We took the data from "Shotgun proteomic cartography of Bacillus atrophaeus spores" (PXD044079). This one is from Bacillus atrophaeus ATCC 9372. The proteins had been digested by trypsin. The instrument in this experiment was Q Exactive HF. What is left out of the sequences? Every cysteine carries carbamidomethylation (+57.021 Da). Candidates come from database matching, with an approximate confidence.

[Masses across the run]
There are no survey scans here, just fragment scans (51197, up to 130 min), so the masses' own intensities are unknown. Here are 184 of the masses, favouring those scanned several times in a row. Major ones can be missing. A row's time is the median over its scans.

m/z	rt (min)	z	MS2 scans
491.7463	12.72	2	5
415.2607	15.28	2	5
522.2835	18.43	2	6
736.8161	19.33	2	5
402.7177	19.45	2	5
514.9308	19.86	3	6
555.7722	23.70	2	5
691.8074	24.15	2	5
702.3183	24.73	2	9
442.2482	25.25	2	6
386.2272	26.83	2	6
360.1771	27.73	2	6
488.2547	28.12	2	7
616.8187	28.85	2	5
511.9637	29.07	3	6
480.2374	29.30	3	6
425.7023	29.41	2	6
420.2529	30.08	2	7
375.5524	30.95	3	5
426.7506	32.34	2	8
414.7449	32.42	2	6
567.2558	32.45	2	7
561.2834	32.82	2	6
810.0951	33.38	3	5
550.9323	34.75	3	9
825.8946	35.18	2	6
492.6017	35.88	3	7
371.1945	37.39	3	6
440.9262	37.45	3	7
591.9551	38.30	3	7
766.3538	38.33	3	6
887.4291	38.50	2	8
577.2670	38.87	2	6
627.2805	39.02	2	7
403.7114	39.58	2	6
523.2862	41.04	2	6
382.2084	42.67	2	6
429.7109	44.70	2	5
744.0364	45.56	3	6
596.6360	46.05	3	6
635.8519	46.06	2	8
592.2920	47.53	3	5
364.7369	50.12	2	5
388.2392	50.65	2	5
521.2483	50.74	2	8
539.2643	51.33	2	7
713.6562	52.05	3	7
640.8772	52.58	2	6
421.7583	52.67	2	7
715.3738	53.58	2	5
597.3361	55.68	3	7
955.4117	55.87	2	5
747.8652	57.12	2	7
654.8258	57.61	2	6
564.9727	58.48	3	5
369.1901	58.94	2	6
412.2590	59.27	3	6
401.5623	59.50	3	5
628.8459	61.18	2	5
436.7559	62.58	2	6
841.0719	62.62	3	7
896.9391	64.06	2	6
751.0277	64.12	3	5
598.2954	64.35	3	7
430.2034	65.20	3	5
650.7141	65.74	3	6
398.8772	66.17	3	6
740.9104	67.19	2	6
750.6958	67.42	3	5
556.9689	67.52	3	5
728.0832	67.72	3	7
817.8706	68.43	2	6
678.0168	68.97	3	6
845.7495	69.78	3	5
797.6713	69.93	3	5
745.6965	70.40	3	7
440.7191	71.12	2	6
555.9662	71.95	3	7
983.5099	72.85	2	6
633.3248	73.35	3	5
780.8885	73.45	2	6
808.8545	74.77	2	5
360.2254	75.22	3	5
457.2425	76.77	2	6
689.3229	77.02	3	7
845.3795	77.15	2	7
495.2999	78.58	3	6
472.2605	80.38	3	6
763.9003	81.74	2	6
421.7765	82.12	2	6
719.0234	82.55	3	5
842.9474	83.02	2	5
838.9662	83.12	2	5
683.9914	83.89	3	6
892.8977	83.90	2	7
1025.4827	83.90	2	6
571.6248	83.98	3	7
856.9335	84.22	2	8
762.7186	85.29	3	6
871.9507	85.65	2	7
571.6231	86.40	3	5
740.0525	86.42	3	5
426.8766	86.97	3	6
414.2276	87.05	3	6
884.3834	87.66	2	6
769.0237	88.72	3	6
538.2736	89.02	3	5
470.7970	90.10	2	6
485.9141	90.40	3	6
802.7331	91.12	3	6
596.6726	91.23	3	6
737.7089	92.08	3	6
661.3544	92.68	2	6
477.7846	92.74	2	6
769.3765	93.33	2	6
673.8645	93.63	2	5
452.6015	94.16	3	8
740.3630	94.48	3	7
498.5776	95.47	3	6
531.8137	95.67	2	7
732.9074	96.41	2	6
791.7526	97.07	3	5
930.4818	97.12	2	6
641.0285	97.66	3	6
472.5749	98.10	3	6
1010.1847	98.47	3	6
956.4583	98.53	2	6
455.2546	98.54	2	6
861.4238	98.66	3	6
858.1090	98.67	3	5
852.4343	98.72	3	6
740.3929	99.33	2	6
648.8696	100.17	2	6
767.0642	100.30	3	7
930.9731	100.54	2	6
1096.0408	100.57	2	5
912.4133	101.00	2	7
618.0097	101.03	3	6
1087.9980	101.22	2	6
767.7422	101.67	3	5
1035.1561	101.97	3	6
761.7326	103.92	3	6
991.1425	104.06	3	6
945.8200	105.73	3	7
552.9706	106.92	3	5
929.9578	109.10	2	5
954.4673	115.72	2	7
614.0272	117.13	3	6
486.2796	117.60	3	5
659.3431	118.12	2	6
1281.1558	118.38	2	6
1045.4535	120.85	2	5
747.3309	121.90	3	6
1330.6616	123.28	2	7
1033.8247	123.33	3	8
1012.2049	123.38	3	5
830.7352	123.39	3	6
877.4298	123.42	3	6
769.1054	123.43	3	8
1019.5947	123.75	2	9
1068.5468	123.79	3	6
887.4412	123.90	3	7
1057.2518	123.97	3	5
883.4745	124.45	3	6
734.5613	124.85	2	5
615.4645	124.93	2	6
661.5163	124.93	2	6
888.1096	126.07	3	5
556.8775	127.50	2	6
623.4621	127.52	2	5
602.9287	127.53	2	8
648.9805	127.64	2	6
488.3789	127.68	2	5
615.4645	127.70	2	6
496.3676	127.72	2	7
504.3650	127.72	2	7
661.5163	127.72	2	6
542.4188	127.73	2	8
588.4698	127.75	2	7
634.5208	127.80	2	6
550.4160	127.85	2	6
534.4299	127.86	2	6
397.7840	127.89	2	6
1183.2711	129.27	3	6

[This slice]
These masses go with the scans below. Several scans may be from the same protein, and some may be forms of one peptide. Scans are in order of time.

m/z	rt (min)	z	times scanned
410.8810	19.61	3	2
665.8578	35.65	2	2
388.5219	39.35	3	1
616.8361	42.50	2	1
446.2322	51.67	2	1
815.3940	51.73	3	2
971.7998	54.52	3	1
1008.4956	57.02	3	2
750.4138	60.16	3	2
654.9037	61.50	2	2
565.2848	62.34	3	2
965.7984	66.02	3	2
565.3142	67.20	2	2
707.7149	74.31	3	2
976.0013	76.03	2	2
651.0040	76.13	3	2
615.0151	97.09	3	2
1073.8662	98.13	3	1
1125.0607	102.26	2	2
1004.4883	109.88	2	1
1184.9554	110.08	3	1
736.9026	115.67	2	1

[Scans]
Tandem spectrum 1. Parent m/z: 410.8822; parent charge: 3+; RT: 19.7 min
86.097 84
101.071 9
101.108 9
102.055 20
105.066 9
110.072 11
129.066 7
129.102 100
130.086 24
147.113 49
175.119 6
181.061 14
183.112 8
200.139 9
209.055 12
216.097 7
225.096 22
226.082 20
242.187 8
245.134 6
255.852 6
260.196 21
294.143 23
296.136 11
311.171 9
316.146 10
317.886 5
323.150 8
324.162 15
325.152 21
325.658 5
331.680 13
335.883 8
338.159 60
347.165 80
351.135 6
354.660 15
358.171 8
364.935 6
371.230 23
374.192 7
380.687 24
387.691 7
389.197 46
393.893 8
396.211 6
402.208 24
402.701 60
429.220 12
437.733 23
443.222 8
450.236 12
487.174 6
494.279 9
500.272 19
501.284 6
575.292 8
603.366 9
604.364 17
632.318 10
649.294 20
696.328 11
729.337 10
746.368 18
ID: ENIKNDQELK 0.99
From: Arginase (BATR1942_18215, A0ABM5M2T5)
Fragment assignments: 86.097 (Imm-L/I); 101.071 (Imm-Q); 101.108 (Imm-K); 102.055 (a1); 129.102 (y1-18); 130.086 (y1-17); 147.113 (y1); 216.097 (a2); 226.082 (b2-18); 242.187 (y2-18); 260.196 (y2); 358.171 (int KND); 371.230 (y3-18); 429.220 (y7-17^2); 437.733 (y7^2); 494.279 (y8^2); 500.272 (y4-17); 632.318 (y5); 696.328 (b6-18); 729.337 (y6-17); 746.368 (y6)

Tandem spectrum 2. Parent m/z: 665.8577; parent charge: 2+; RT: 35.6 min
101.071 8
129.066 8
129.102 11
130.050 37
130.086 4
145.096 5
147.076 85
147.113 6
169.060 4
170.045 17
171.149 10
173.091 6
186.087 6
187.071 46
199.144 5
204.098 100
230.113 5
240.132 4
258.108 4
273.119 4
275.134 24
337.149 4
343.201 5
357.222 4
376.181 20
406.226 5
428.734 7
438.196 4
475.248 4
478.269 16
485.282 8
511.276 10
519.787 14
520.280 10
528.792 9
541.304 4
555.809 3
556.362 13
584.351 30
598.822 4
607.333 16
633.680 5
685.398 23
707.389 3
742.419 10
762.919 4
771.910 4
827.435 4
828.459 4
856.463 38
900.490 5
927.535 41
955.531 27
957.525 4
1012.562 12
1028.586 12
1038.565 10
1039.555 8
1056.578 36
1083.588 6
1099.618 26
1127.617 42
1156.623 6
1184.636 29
ID: RVTQVTGNVTAGQ 0.99
From: Oxidoreductase associated to oxygen stress (BATR1942_02110, A0ABN3Z628)
Fragment assignments: 101.071 (Imm-Q); 129.066 (y1-18); 130.050 (y1-17); 145.096 (int TA-28); 147.076 (y1); 173.091 (int TA); 186.087 (y2-18); 187.071 (y2-17); 204.098 (y2); 230.113 (int TQ); 258.108 (y3-17); 273.119 (int TGN); 275.134 (y3); 343.201 (b6^2); 357.222 (b3); 376.181 (y4); 428.734 (b8^2); 475.248 (y5); 478.269 (b9^2); 485.282 (b4); 519.787 (b10-18^2); 520.280 (b10-17^2); 528.792 (b10^2); 584.351 (b5); 685.398 (b6); 742.419 (b7); 856.463 (b8); 927.535 (a9); 955.531 (b9); 1028.586 (a10); 1038.565 (b10-18); 1039.555 (b10-17); 1056.578 (b10); 1099.618 (a11); 1127.617 (b11); 1184.636 (b12)

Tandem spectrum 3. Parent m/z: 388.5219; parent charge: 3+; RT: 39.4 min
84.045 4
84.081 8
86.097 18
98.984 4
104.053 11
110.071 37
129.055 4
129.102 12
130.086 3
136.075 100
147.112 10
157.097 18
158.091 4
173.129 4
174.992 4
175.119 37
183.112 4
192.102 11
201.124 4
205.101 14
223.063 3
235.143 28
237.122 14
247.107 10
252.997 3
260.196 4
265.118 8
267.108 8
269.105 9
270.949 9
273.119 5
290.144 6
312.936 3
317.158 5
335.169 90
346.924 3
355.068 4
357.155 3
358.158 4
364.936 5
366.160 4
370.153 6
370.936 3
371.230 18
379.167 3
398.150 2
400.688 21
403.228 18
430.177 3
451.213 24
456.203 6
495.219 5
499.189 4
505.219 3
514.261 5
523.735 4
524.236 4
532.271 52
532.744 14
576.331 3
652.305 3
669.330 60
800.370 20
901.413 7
ID: VYTMHEIDR 0.99
From: Arginase (BATR1942_18215, A0ABM5M2T5)
Fragment assignments: 84.045 (Imm-E-18); 86.097 (Imm-L/I); 104.053 (Imm-M); 110.071 (Imm-H); 136.075 (Imm-Y); 158.091 (y1-17); 175.119 (y1); 235.143 (a2); 237.122 (int YT-28); 247.107 (int YT-18); 265.118 (int YT); 267.108 (int HE); 269.105 (int MH); 273.119 (y2-17); 290.144 (y2); 335.169 (y5^2); 358.158 (int EID); 370.153 (int TMH); 398.150 (int MHE); 400.688 (y6^2); 403.228 (y3); 451.213 (y7^2); 495.219 (int HEID); 514.261 (y4-18); 523.735 (y8-18^2); 524.236 (y8-17^2); 532.271 (y4); 532.744 (y8^2); 652.305 (y5-17); 669.330 (y5); 800.370 (y6); 901.413 (y7)

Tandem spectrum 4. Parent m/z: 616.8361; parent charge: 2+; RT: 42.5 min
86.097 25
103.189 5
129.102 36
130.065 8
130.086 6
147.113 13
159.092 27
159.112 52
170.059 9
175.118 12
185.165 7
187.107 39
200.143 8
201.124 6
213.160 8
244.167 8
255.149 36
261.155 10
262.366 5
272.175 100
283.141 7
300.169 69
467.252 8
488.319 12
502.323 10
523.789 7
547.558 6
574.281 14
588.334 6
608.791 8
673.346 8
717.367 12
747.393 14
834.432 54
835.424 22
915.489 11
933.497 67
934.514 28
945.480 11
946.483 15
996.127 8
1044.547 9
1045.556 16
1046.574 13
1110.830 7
ID: WLVSSGDKVNK 0.99
From: Dihydrolipoamide acetyltransferase component of pyruvate dehydrogenase complex (BATR1942_10320, A0ABM5LYI3)
Fragment assignments: 86.097 (Imm-L/I); 129.102 (y1-18); 130.086 (y1-17); 147.113 (y1); 159.092 (Imm-W); 159.112 (int VS-28); 185.165 (int LV-28); 187.107 (int VS); 213.160 (int LV); 261.155 (y2); 272.175 (a2); 300.169 (b2); 467.252 (y9^2); 488.319 (y4); 523.789 (y10^2); 747.393 (y7); 834.432 (y8); 915.489 (y9-18); 933.497 (y9); 1046.574 (y10)

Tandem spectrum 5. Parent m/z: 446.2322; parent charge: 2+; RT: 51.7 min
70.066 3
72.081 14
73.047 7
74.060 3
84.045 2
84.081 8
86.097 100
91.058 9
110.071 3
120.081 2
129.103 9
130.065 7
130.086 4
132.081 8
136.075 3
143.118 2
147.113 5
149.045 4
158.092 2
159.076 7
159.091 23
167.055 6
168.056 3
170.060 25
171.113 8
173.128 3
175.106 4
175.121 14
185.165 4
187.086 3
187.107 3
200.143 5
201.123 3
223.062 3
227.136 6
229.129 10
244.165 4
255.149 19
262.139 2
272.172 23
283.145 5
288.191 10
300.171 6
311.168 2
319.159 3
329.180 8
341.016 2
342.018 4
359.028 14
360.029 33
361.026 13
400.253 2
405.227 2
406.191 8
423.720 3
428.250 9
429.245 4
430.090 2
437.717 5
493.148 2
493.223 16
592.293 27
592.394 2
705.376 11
Relative to scan 4, the neutral mass is about 341.21 Da lighter. Shared peaks include scan 4's b2 and y1. Moved by the same mass: that scan's y7 to 406.191 (y4 here), y8 to 493.223 (y5 here), y9 to 592.293 (y6 here), y10 to 705.376 (y7 here).
ID: WLVSSGDK 0.99
From: Dihydrolipoamide acetyltransferase component of pyruvate dehydrogenase complex (BATR1942_10320, A0ABM5LYI3)
Fragment assignments: 72.081 (Imm-V); 84.081 (Imm-K-17); 86.097 (Imm-L/I); 129.103 (y1-18); 130.086 (y1-17); 147.113 (y1); 159.091 (Imm-W); 187.107 (int VS); 262.139 (y2); 272.172 (a2); 300.171 (b2); 319.159 (y3); 406.191 (y4); 437.717 (precursor-17^2); 493.223 (y5); 592.293 (y6); 705.376 (y7)

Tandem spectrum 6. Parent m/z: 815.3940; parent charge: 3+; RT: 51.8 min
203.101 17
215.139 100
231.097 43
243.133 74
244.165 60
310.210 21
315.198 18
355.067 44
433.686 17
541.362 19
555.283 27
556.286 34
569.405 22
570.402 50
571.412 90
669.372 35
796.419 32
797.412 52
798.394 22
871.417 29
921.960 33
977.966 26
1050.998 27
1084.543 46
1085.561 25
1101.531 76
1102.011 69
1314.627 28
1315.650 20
ID: IETEETLNAEETPEKQEASAPK 0.90
From: Dihydrolipoamide acetyltransferase component of pyruvate dehydrogenase complex (BATR1942_10320, A0ABM5LYI3)
Fragment assignments: 203.101 (int ET-28); 215.139 (a2); 231.097 (int ET); 243.133 (b2); 244.165 (y2); 315.198 (y3); 798.394 (b7-18); 871.417 (y16^2); 921.960 (y17^2); 977.966 (y18-17^2); 1050.998 (y19^2); 1084.543 (y10); 1101.531 (y20^2); 1314.627 (y12)

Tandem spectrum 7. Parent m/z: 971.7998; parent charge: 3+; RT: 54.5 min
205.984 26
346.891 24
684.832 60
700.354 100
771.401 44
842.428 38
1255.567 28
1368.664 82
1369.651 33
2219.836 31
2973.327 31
ID: IVDSGVQQQTNM(+15.99)PEPQTAEAAPQQAEK isolated at M+2 0.60
From: Dihydrolipoamide acetyltransferase component of pyruvate dehydrogenase complex (BATR1942_10320, A0ABM5LYI3), if the peptide is right
Fragment assignments: 684.832 (y13^2); 700.354 (y6); 771.401 (y7); 842.428 (y8); 1368.664 (y13)

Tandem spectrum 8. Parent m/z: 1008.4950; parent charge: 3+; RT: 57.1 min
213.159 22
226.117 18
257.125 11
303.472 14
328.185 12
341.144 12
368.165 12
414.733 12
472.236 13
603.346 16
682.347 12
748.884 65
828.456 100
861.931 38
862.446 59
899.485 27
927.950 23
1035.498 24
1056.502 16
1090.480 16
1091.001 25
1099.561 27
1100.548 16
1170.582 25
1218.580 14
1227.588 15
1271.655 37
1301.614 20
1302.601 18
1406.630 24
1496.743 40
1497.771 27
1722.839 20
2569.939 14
ID: IVDSGVQQQTNMPEPQTAEAAPQQAEKK 0.90
From: Dihydrolipoamide acetyltransferase component of pyruvate dehydrogenase complex (BATR1942_10320, A0ABM5LYI3)
Fragment assignments: 213.159 (b2); 226.117 (int PQ); 257.125 (int QQ); 328.185 (b3); 414.733 (y7^2); 472.236 (b5); 603.346 (y5); 682.347 (b7-17); 748.884 (y14^2); 828.456 (y7); 861.931 (y16^2); 899.485 (y8); 1099.561 (y10); 1170.582 (b11); 1218.580 (y22-17^2); 1271.655 (y12); 1301.614 (b12); 1496.743 (y14); 1722.839 (y16)

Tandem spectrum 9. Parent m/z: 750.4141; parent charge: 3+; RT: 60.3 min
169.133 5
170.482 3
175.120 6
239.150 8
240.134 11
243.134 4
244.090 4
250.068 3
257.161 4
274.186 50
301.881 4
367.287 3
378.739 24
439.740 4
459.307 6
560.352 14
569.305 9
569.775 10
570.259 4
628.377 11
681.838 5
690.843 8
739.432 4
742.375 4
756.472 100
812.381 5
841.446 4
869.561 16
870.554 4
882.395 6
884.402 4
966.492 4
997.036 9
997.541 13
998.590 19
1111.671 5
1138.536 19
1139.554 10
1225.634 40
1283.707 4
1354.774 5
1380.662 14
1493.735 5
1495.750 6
ID: KQPSQPASAAGDIEIPVTGVRK 0.90
From: Dihydrolipoamide acetyltransferase component of pyruvate dehydrogenase complex (BATR1942_10320, A0ABM5LYI3)
Fragment assignments: 239.150 (b2-18); 240.134 (b2-17); 243.134 (int IE); 244.090 (int AGD); 257.161 (b2); 378.739 (y7^2); 459.307 (y4); 560.352 (y5); 569.305 (b5); 569.775 (b12^2); 681.838 (b14-18^2); 690.843 (b14^2); 739.432 (y7-17); 756.472 (y7); 869.561 (y8); 966.492 (b10); 997.036 (y20^2); 997.541 (y20^2 M+1); 998.590 (y9); 1111.671 (y10); 1138.536 (b12); 1283.707 (y12); 1354.774 (y13); 1380.662 (b14); 1493.735 (b15)

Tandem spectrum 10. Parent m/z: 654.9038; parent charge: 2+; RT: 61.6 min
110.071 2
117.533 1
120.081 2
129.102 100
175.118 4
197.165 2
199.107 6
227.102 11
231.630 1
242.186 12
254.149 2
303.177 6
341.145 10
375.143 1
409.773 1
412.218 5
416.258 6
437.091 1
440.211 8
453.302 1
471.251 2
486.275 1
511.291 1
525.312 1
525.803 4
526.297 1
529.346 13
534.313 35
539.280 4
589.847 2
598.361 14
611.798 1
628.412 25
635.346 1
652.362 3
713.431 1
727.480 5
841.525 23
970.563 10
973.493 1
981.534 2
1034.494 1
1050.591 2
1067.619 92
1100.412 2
ID: IKPENVVIIGAR 0.99
From: Arginase (BATR1942_18215, A0ABM5M2T5)
Fragment assignments: 175.118 (y1); 199.107 (int PE-28); 227.102 (int PE); 242.186 (b2); 303.177 (y3); 341.145 (int PEN); 416.258 (y4); 440.211 (int PENV); 525.312 (y10-18^2); 525.803 (y10-17^2); 529.346 (y5); 534.313 (y10^2); 539.280 (int PENVV); 589.847 (y11-17^2); 598.361 (y11^2); 628.412 (y6); 652.362 (int PENVVI); 727.480 (y7); 841.525 (y8); 970.563 (y9); 1050.591 (y10-17); 1067.619 (y10)

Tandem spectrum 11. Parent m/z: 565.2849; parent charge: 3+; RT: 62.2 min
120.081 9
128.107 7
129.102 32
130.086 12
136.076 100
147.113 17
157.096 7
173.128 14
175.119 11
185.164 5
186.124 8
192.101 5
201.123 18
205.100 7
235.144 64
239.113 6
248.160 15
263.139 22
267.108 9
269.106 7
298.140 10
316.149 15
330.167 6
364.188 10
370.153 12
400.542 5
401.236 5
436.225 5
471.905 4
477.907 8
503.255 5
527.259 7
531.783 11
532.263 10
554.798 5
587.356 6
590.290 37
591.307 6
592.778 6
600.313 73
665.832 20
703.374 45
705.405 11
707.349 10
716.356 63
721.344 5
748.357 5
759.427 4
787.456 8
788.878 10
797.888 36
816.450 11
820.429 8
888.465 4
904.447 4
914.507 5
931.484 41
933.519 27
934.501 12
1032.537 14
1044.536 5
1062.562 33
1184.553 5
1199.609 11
Relative to scan 3, this peptide measures about 530.29 Da heavier. Moved by the same mass: that scan's y1 to 705.405 (y6 here), y2 to 820.429 (y7 here), y3 to 933.519 (y8 here), y4 to 1062.562 (y9 here), y5 to 1199.609 (y10 here).
ID: VYTMHEIDRLGMTK 0.99
From: Arginase (BATR1942_18215, A0ABM5M2T5)
Fragment assignments: 129.102 (y1-18); 130.086 (y1-17); 136.076 (Imm-Y); 147.113 (y1); 235.144 (a2); 239.113 (int HE-28); 248.160 (y2); 263.139 (b2); 267.108 (int HE); 269.106 (int MH); 364.188 (b3); 370.153 (int TMH); 436.225 (y4); 477.907 (y12^3); 531.783 (y9^2); 532.263 (y13^3); 591.307 (y10-18^2); 600.313 (y10^2); 665.832 (y11^2); 705.405 (y6); 707.349 (y12-18^2); 716.356 (y12^2); 788.878 (y13-18^2); 797.888 (y13^2); 820.429 (y7); 933.519 (y8); 1062.562 (y9); 1199.609 (y10)

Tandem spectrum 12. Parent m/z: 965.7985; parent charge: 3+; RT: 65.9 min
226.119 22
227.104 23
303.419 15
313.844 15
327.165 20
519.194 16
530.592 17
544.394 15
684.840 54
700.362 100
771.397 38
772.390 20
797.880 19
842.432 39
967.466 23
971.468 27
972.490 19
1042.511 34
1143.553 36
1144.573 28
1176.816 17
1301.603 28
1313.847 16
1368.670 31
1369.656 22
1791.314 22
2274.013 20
Compared with scan 8, the neutral mass is about 128.09 Da lighter. The peaks in common include scan 8's b12. Shifted by that mass: scan 8's y7 to 700.362 (y6 here), y8 to 771.397 (y7 here), y10 to 971.468 (y9 here), y12 to 1143.553 (y11 here), y14 to 1368.670 (y13 here).
ID: IVDSGVQQQTNMPEPQTAEAAPQQAEK 0.90
From: Dihydrolipoamide acetyltransferase component of pyruvate dehydrogenase complex (BATR1942_10320, A0ABM5LYI3)
Fragment assignments: 226.119 (int PQ); 327.165 (int PQT); 684.840 (y13^2); 700.362 (y6); 771.397 (y7); 797.880 (y15^2); 842.432 (y8); 971.468 (y9); 1042.511 (y10); 1143.553 (y11); 1301.603 (b12); 1368.670 (y13)

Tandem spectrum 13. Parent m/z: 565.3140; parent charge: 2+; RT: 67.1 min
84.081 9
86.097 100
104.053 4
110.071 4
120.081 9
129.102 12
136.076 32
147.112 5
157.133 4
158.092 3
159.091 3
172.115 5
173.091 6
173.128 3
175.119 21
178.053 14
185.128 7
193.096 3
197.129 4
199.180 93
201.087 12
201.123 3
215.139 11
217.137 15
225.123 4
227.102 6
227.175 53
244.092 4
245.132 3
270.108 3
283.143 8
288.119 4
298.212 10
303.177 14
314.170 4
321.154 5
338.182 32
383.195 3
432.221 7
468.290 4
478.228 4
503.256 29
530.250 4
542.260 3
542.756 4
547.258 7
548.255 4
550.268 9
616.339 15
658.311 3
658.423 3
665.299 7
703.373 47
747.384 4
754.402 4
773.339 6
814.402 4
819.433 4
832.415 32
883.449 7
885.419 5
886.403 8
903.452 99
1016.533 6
ID: LLAESIAEGAR 0.99
From: Oxidoreductase associated to oxygen stress (BATR1942_02110, A0ABN3Z628)
Fragment assignments: 86.097 (Imm-L/I); 157.133 (int LA-28); 158.092 (y1-17); 173.091 (int AE-28); 173.128 (int SI-28); 175.119 (y1); 185.128 (int LA); 199.180 (a2); 201.087 (int AE); 201.123 (int SI); 227.175 (b2); 270.108 (int AES-18); 288.119 (int AES); 298.212 (b3); 303.177 (y3); 314.170 (int LAE); 432.221 (y4); 503.256 (y5); 616.339 (y6); 703.373 (y7); 814.402 (y8-18); 832.415 (y8); 903.452 (y9); 1016.533 (y10)

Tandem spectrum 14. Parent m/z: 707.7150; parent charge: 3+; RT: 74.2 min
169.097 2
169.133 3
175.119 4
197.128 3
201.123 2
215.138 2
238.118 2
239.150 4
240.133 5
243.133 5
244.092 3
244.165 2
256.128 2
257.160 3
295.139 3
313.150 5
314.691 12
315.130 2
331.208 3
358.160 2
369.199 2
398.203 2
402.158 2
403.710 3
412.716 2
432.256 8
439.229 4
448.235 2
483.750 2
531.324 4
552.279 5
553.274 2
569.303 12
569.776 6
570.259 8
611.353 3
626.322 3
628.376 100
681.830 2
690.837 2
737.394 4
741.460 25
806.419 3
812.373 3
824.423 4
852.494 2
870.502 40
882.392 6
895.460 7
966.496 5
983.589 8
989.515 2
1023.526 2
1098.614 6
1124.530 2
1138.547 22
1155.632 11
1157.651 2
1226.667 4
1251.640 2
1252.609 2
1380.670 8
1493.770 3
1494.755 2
Relative to scan 9, this peptide measures about 128.10 Da lighter. Shared peaks include scan 9's b2, b5, b10, b12, b12^2, b14 and b14^2. Shifted by that mass, divided by the ion's charge: that scan's y4 to 331.208 (y3 here), y5 to 432.256 (y4 here), y7 to 628.376 (y6 here), y7^2 to 314.691 (y6^2 here), y8 to 741.460 (y7 here).
ID: KQPSQPASAAGDIEIPVTGVR 0.99
From: Dihydrolipoamide acetyltransferase component of pyruvate dehydrogenase complex (BATR1942_10320, A0ABM5LYI3)
Fragment assignments: 169.097 (b3-17^2); 169.133 (int PV-28); 175.119 (y1); 197.128 (int PV); 201.123 (int VT); 215.138 (int IE-28); 238.118 (int PAS-18); 239.150 (b2-18); 240.133 (b2-17); 243.133 (int IE); 244.092 (int AGD); 256.128 (int PAS); 257.160 (b2); 295.139 (int QPS-18); 313.150 (int QPS); 314.691 (y6^2); 315.130 (int AAGD); 331.208 (y3); 358.160 (int DIE); 369.199 (b7^2); 398.203 (int PASAA); 403.710 (b8-18^2); 412.716 (b8^2); 432.256 (y4); 439.229 (b9-18^2); 448.235 (b9^2); 483.750 (b10^2); 531.324 (y5); 552.279 (b5-17); 569.303 (b5); 569.776 (b12^2); 611.353 (y6-17); 626.322 (b13^2); 628.376 (y6); 681.830 (b14-18^2); 690.837 (b14^2); 737.394 (b7); 741.460 (y7); 806.419 (b8-18); 824.423 (b8); 852.494 (y8-18); 870.502 (y8); 895.460 (b9); 966.496 (b10); 983.589 (y9); 1023.526 (b11); 1098.614 (y10); 1138.547 (b12); 1155.632 (y11); 1226.667 (y12); 1251.640 (b13); 1380.670 (b14)

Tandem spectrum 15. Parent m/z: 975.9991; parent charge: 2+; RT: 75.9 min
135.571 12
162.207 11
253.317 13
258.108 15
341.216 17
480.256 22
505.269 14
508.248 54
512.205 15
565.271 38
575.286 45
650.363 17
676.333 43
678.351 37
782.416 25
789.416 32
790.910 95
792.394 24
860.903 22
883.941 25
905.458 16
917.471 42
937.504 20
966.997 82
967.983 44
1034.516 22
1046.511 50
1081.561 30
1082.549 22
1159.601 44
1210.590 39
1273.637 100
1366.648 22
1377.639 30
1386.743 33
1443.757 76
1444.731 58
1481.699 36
ID: LAGEHGINLEQITGTGAGGR 0.99
From: Dihydrolipoamide acetyltransferase component of pyruvate dehydrogenase complex (BATR1942_10320, A0ABM5LYI3)
Fragment assignments: 258.108 (int EQ); 341.216 (int INL); 480.256 (a5); 508.248 (b5); 565.271 (b6); 575.286 (y7); 676.333 (y8); 678.351 (b7); 789.416 (y9); 790.910 (y16^2); 792.394 (b8); 883.941 (y18^2); 917.471 (y10); 966.997 (precursor-18^2); 1034.516 (b10); 1046.511 (y11); 1159.601 (y12); 1273.637 (y13); 1386.743 (y14); 1443.757 (y15)

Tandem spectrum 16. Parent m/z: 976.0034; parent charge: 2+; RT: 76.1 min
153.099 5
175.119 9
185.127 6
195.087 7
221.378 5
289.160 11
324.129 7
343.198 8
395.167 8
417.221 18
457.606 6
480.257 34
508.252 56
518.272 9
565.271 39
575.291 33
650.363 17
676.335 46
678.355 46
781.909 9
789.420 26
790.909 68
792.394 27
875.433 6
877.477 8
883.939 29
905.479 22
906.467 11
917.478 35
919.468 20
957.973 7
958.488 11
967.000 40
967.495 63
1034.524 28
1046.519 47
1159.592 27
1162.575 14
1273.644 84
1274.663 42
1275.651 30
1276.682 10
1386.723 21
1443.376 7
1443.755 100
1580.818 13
Same precursor as scan 15 and at about the same time. Recurring here: scan 15's y10, y11, y12, y13, y14, y15, y16^2 and y18^2.
ID: LAGEHGINLEQITGTGAGGR 0.99
From: Dihydrolipoamide acetyltransferase component of pyruvate dehydrogenase complex (BATR1942_10320, A0ABM5LYI3)
Fragment assignments: 175.119 (y1); 185.127 (b2); 195.087 (int HG); 289.160 (y3); 324.129 (int GEH); 343.198 (int QIT); 395.167 (int AGEH); 417.221 (y5); 480.257 (a5); 508.252 (b5); 518.272 (y6); 565.271 (b6); 575.291 (y7); 650.363 (a7); 676.335 (y8); 678.355 (b7); 781.909 (y16-18^2); 789.420 (y9); 790.909 (y16^2); 792.394 (b8); 875.433 (y18-17^2); 883.939 (y18^2); 905.479 (b9); 917.478 (y10); 919.468 (y19^2); 967.000 (precursor-18^2); 967.495 (precursor-17^2); 1034.524 (b10); 1046.519 (y11); 1159.592 (y12); 1162.575 (b11); 1273.644 (y13); 1275.651 (b12); 1386.723 (y14); 1443.755 (y15); 1580.818 (y16)

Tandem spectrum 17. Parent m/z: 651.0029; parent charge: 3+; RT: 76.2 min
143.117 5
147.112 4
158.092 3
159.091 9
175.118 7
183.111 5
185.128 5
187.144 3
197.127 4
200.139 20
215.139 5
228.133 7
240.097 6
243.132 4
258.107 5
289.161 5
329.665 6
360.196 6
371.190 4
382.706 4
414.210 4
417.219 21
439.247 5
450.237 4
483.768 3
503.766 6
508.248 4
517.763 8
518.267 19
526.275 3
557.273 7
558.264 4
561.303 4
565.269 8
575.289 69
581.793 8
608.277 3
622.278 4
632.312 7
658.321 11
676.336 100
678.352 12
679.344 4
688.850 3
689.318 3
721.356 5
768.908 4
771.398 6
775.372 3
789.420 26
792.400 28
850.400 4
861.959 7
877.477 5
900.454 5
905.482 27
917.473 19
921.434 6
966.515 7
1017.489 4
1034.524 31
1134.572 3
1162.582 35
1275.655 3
The same neutral mass as scan 15, in a different charge state and at about the same time. Recurring here: scan 15's b6, b7, b8, b10, y7, y8, y9 and y10.
ID: LAGEHGINLEQITGTGAGGR 0.99
From: Dihydrolipoamide acetyltransferase component of pyruvate dehydrogenase complex (BATR1942_10320, A0ABM5LYI3)
Fragment assignments: 158.092 (y1-17); 175.118 (y1); 185.128 (b2); 187.144 (int IT-28); 197.127 (int IT-18); 200.139 (int IN-28); 215.139 (int IT); 228.133 (int IN); 240.097 (int EQ-18); 243.132 (int LE); 258.107 (int EQ); 289.161 (y3); 329.665 (y8-18^2); 360.196 (y4); 371.190 (b4); 417.219 (y5); 450.237 (y10-18^2); 508.248 (b5); 517.763 (b10^2); 518.267 (y6); 557.273 (y7-18); 558.264 (y7-17); 565.269 (b6); 575.289 (y7); 581.793 (b11^2); 658.321 (y8-18); 676.336 (y8); 678.352 (b7); 688.850 (b13^2); 771.398 (y9-18); 775.372 (b8-17); 789.420 (y9); 792.400 (b8); 900.454 (y10-17); 905.482 (b9); 917.473 (y10); 1017.489 (b10-17); 1034.524 (b10); 1162.582 (b11); 1275.655 (b12)

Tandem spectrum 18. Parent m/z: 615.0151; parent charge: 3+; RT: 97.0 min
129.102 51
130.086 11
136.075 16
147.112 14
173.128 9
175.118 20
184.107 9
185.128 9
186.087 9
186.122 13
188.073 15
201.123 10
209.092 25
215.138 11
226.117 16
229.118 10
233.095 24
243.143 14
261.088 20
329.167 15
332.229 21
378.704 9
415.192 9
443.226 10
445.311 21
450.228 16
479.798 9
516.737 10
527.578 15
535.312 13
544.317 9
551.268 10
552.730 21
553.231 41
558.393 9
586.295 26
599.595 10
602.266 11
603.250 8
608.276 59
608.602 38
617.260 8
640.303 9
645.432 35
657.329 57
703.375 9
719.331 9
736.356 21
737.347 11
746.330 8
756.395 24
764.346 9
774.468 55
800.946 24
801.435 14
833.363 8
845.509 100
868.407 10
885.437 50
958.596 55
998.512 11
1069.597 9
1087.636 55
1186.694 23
ID: NKTGNAAVELAESLLGKK 0.99
From: Arginase (BATR1942_18215, A0ABM5M2T5)
Fragment assignments: 129.102 (y1-18); 130.086 (y1-17); 147.112 (y1); 173.128 (int SL-28); 185.128 (int LA); 186.087 (int NA); 186.122 (int GK); 201.123 (int SL); 226.117 (b2-17); 229.118 (int VE); 243.143 (b2); 329.167 (b7^2); 332.229 (y3); 378.704 (b8^2); 443.226 (b9^2); 445.311 (y4); 479.798 (y9^2); 535.312 (y10-18^2); 544.317 (y10^2); 558.393 (y5); 586.295 (b6); 640.303 (b7-17); 645.432 (y6); 657.329 (b7); 756.395 (b8); 774.468 (y7); 800.946 (y16^2); 845.509 (y8); 868.407 (b9-17); 885.437 (b9); 958.596 (y9); 998.512 (b10); 1087.636 (y10); 1186.694 (y11)

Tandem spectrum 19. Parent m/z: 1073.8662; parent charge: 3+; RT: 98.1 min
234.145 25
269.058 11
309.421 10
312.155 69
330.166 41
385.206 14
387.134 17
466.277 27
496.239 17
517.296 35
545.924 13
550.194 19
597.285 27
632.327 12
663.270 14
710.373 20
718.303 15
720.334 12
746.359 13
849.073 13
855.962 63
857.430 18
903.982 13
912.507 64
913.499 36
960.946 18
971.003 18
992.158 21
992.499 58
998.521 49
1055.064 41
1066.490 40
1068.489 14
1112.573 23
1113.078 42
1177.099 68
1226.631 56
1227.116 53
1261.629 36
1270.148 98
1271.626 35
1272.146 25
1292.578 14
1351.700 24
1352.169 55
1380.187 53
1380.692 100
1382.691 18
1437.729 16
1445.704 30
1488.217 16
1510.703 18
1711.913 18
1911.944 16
ID: LSEMGYSVEDLGDIPINRENIKNDQELK 0.99
From: Arginase (BATR1942_18215, A0ABM5M2T5)
Fragment assignments: 312.155 (b3-18); 330.166 (b3); 517.296 (y4); 632.327 (y5); 663.270 (b6-18); 746.359 (y6); 855.962 (y14^2); 857.430 (y7-17); 903.982 (y15-17^2); 912.507 (y15^2); 998.521 (y17^2); 1055.064 (y18^2); 1112.573 (y19^2); 1113.078 (y19^2 M+1); 1177.099 (y20^2); 1226.631 (y21^2); 1261.629 (y22-17^2); 1270.148 (y22^2); 1351.700 (y23^2); 1352.169 (b24^2); 1380.187 (y24^2); 1380.692 (y24^2 M+1); 1445.704 (y25^2)

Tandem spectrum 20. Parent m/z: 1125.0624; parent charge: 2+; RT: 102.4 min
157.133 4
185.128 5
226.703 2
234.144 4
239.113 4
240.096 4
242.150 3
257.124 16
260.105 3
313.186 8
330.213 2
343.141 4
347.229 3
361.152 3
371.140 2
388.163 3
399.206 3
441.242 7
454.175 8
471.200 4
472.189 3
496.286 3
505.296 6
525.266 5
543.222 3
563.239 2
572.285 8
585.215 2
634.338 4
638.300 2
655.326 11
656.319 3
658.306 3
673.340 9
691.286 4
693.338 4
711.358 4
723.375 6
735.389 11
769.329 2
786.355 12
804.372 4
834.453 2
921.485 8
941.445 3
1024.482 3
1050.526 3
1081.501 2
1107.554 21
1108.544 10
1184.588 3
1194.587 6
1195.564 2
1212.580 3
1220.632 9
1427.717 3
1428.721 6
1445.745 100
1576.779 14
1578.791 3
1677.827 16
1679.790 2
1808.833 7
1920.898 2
ID: AIQQMTMPQLGESVTEGTISK 0.99
From: Dihydrolipoamide acetyltransferase component of pyruvate dehydrogenase complex (BATR1942_10320, A0ABM5LYI3)
Fragment assignments: 157.133 (a2); 185.128 (b2); 234.144 (y2); 242.150 (int IQ); 257.124 (int QQ); 260.105 (int QM); 313.186 (b3); 343.141 (int QMT-18); 347.229 (y3); 361.152 (int QMT); 388.163 (int QQM); 441.242 (b4); 505.296 (y5); 525.266 (int PQLGE); 572.285 (b5); 634.338 (y6); 655.326 (b6-18); 723.375 (y14^2); 735.389 (y7); 786.355 (b7-18); 804.372 (b7); 834.453 (y8); 921.485 (y9); 1024.482 (y19-17^2); 1050.526 (y10); 1107.554 (y11); 1220.632 (y12); 1428.721 (y14-17); 1445.745 (y14); 1576.779 (y15); 1677.827 (y16)

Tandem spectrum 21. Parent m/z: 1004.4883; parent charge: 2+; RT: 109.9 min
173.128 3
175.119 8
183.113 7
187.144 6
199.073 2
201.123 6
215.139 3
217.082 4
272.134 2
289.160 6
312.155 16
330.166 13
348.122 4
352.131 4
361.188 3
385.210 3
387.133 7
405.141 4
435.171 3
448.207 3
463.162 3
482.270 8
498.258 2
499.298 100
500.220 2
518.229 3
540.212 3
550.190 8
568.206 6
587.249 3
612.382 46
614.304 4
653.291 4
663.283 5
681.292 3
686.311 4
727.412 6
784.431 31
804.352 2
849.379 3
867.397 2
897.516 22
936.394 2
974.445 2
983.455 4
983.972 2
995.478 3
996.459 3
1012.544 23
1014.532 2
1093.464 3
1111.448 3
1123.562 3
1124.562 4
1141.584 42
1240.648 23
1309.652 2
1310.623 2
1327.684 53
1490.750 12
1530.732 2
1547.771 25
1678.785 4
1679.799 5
ID: LSEMGYSVEDLGDIPINR 0.99
From: Arginase (BATR1942_18215, A0ABM5M2T5)
Fragment assignments: 173.128 (a2); 175.119 (y1); 183.113 (b2-18); 199.073 (int SE-18); 201.123 (b2); 217.082 (int SE); 272.134 (y2-17); 289.160 (y2); 312.155 (b3-18); 330.166 (b3); 348.122 (int SEM); 352.131 (int MGY); 405.141 (int SEMG); 482.270 (y4-17); 498.258 (y9-17^2); 499.298 (y4); 500.220 (b5-18); 518.229 (b5); 612.382 (y5); 653.291 (a6); 663.283 (b6-18); 681.292 (b6); 727.412 (y6); 784.431 (y7); 849.379 (b8-18); 867.397 (b8); 897.516 (y8); 995.478 (precursor-18^2); 1012.544 (y9); 1111.448 (b10); 1123.562 (y10-18); 1124.562 (y10-17); 1141.584 (y10); 1240.648 (y11); 1327.684 (y12); 1490.750 (y13); 1530.732 (y14-17); 1547.771 (y14)

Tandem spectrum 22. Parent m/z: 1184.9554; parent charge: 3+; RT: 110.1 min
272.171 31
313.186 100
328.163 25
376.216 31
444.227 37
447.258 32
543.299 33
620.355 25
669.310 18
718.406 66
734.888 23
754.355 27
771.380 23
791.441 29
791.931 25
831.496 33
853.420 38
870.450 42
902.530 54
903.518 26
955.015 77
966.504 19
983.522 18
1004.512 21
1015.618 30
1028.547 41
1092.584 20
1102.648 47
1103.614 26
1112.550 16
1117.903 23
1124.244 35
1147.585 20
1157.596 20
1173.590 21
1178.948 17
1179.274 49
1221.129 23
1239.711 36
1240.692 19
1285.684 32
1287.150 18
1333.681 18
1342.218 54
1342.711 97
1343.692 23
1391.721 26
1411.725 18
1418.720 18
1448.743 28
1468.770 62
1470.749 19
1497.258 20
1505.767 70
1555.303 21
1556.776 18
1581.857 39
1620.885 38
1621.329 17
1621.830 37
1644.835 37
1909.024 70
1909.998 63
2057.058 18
ID: LAQMVNNVIEEQKFPMVLGGDHSIAIGTLAGTAK 0.99
From: Arginase (BATR1942_18215, A0ABM5M2T5)
Fragment assignments: 313.186 (b3); 328.163 (int VNN); 376.216 (y4); 444.227 (b4); 447.258 (y5); 543.299 (b5); 620.355 (y13^2); 718.406 (y8); 734.888 (y16^2); 754.355 (b7-17); 771.380 (b7); 791.441 (y17^2); 831.496 (y9); 853.420 (b8-17); 870.450 (b8); 902.530 (y10); 955.015 (y20^2); 966.504 (b9-17); 983.522 (b9); 1015.618 (y11); 1028.547 (y21^2); 1092.584 (y22^2); 1102.648 (y12); 1157.596 (b21^2); 1178.948 (precursor-18^3); 1179.274 (precursor-17^3); 1221.129 (y24^2); 1239.711 (y13); 1285.684 (y25^2); 1333.681 (y26-17^2); 1342.218 (y26^2); 1342.711 (y26^2 M+1); 1391.721 (y27^2); 1448.743 (y28^2); 1468.770 (y16); 1497.258 (b28^2); 1505.767 (y29^2); 1555.303 (y30^2); 1581.857 (y17); 1644.835 (b14); 1909.024 (y20)

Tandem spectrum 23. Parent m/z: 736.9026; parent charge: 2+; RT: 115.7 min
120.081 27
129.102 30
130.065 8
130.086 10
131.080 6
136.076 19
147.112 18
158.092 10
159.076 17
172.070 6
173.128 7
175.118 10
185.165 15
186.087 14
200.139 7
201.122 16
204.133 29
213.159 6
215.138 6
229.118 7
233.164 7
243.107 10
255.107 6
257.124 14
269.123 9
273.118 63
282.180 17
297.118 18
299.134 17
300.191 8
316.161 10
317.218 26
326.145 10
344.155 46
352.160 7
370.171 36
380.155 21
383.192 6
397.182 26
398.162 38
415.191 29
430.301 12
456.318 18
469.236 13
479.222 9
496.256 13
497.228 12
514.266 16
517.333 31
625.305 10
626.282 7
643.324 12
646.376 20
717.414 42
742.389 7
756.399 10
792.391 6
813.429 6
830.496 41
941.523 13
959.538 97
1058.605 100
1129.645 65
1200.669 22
ID: TGNAAVELAESLLGK 0.99
From: Arginase (BATR1942_18215, A0ABM5M2T5)
Fragment assignments: 129.102 (y1-18); 130.086 (y1-17); 131.080 (a2); 147.112 (y1); 158.092 (int NA-28); 159.076 (b2); 172.070 (int GN); 173.128 (int SL-28); 186.087 (int NA); 201.122 (int SL); 204.133 (y2); 229.118 (int VE); 243.107 (int GNA); 255.107 (b3-18); 257.124 (int NAA); 273.118 (b3); 300.191 (y3-17); 316.161 (a4); 317.218 (y3); 326.145 (b4-18); 344.155 (b4); 397.182 (b5-18); 398.162 (b5-17); 415.191 (b5); 430.301 (y4); 517.333 (y5); 626.282 (b7-17); 646.376 (y6); 717.414 (y7); 830.496 (y8); 941.523 (y9-18); 959.538 (y9); 1058.605 (y10); 1129.645 (y11); 1200.669 (y12)

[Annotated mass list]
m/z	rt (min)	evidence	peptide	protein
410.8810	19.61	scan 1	ENIKNDQELK	Arginase (A0ABM5M2T5)
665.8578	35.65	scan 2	RVTQVTGNVTAGQ	Oxidoreductase associated to oxygen stress (A0ABN3Z628)
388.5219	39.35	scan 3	VYTMHEIDR	Arginase (A0ABM5M2T5)
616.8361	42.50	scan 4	WLVSSGDKVNK	Dihydrolipoamide acetyltransferase component of pyruvate dehydrogenase complex (A0ABM5LYI3)
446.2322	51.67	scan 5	WLVSSGDK	Dihydrolipoamide acetyltransferase component of pyruvate dehydrogenase complex (A0ABM5LYI3)
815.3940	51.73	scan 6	IETEETLNAEETPEKQEASAPK	Dihydrolipoamide acetyltransferase component of pyruvate dehydrogenase complex (A0ABM5LYI3)
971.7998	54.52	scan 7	IVDSGVQQQTNM(+15.99)PEPQTAEAAPQQAEK isolated at M+2 (uncertain)	Dihydrolipoamide acetyltransferase component of pyruvate dehydrogenase complex (A0ABM5LYI3), if the peptide is right
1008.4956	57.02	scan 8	IVDSGVQQQTNMPEPQTAEAAPQQAEKK	Dihydrolipoamide acetyltransferase component of pyruvate dehydrogenase complex (A0ABM5LYI3)
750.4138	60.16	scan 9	KQPSQPASAAGDIEIPVTGVRK	Dihydrolipoamide acetyltransferase component of pyruvate dehydrogenase complex (A0ABM5LYI3)
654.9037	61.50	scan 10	IKPENVVIIGAR	Arginase (A0ABM5M2T5)
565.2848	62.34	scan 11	VYTMHEIDRLGMTK	Arginase (A0ABM5M2T5)
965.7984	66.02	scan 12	IVDSGVQQQTNMPEPQTAEAAPQQAEK	Dihydrolipoamide acetyltransferase component of pyruvate dehydrogenase complex (A0ABM5LYI3)
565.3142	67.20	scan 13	LLAESIAEGAR	Oxidoreductase associated to oxygen stress (A0ABN3Z628)
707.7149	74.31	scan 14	KQPSQPASAAGDIEIPVTGVR	Dihydrolipoamide acetyltransferase component of pyruvate dehydrogenase complex (A0ABM5LYI3)
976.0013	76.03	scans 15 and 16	LAGEHGINLEQITGTGAGGR	Dihydrolipoamide acetyltransferase component of pyruvate dehydrogenase complex (A0ABM5LYI3)
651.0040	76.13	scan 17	LAGEHGINLEQITGTGAGGR	Dihydrolipoamide acetyltransferase component of pyruvate dehydrogenase complex (A0ABM5LYI3)
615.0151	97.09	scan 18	NKTGNAAVELAESLLGKK	Arginase (A0ABM5M2T5)
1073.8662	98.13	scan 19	LSEMGYSVEDLGDIPINRENIKNDQELK	Arginase (A0ABM5M2T5)
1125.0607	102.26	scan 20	AIQQMTMPQLGESVTEGTISK	Dihydrolipoamide acetyltransferase component of pyruvate dehydrogenase complex (A0ABM5LYI3)
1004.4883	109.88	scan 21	LSEMGYSVEDLGDIPINR	Arginase (A0ABM5M2T5)
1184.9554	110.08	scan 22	LAQMVNNVIEEQKFPMVLGGDHSIAIGTLAGTAK	Arginase (A0ABM5M2T5)
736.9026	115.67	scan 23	TGNAAVELAESLLGK	Arginase (A0ABM5M2T5)

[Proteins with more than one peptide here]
- Scans 1, 3, 10, 11, 18, 19, 21, 22 and 23: 9 peptides of Arginase (BATR1942_18215, A0ABM5M2T5). These scans cover residues 37-64, 76-109, 162-173, 190-203 and 277-294 of its 296 residues.
- Scans 2 and 13: 2 peptides of Oxidoreductase associated to oxygen stress (BATR1942_02110, A0ABN3Z628). These scans cover residues 16-26 and 164-176 of its 176 residues.
- Scans 4, 5, 6, 8, 9, 12, 14, 15, 16, 17 and 20: 9 peptides of Dihydrolipoamide acetyltransferase component of pyruvate dehydrogenase complex (BATR1942_10320, A0ABM5LYI3). These scans cover residues 2-33, 77-98, 124-143 and 152-200 of its 420 residues. Scan 7 may belong here too.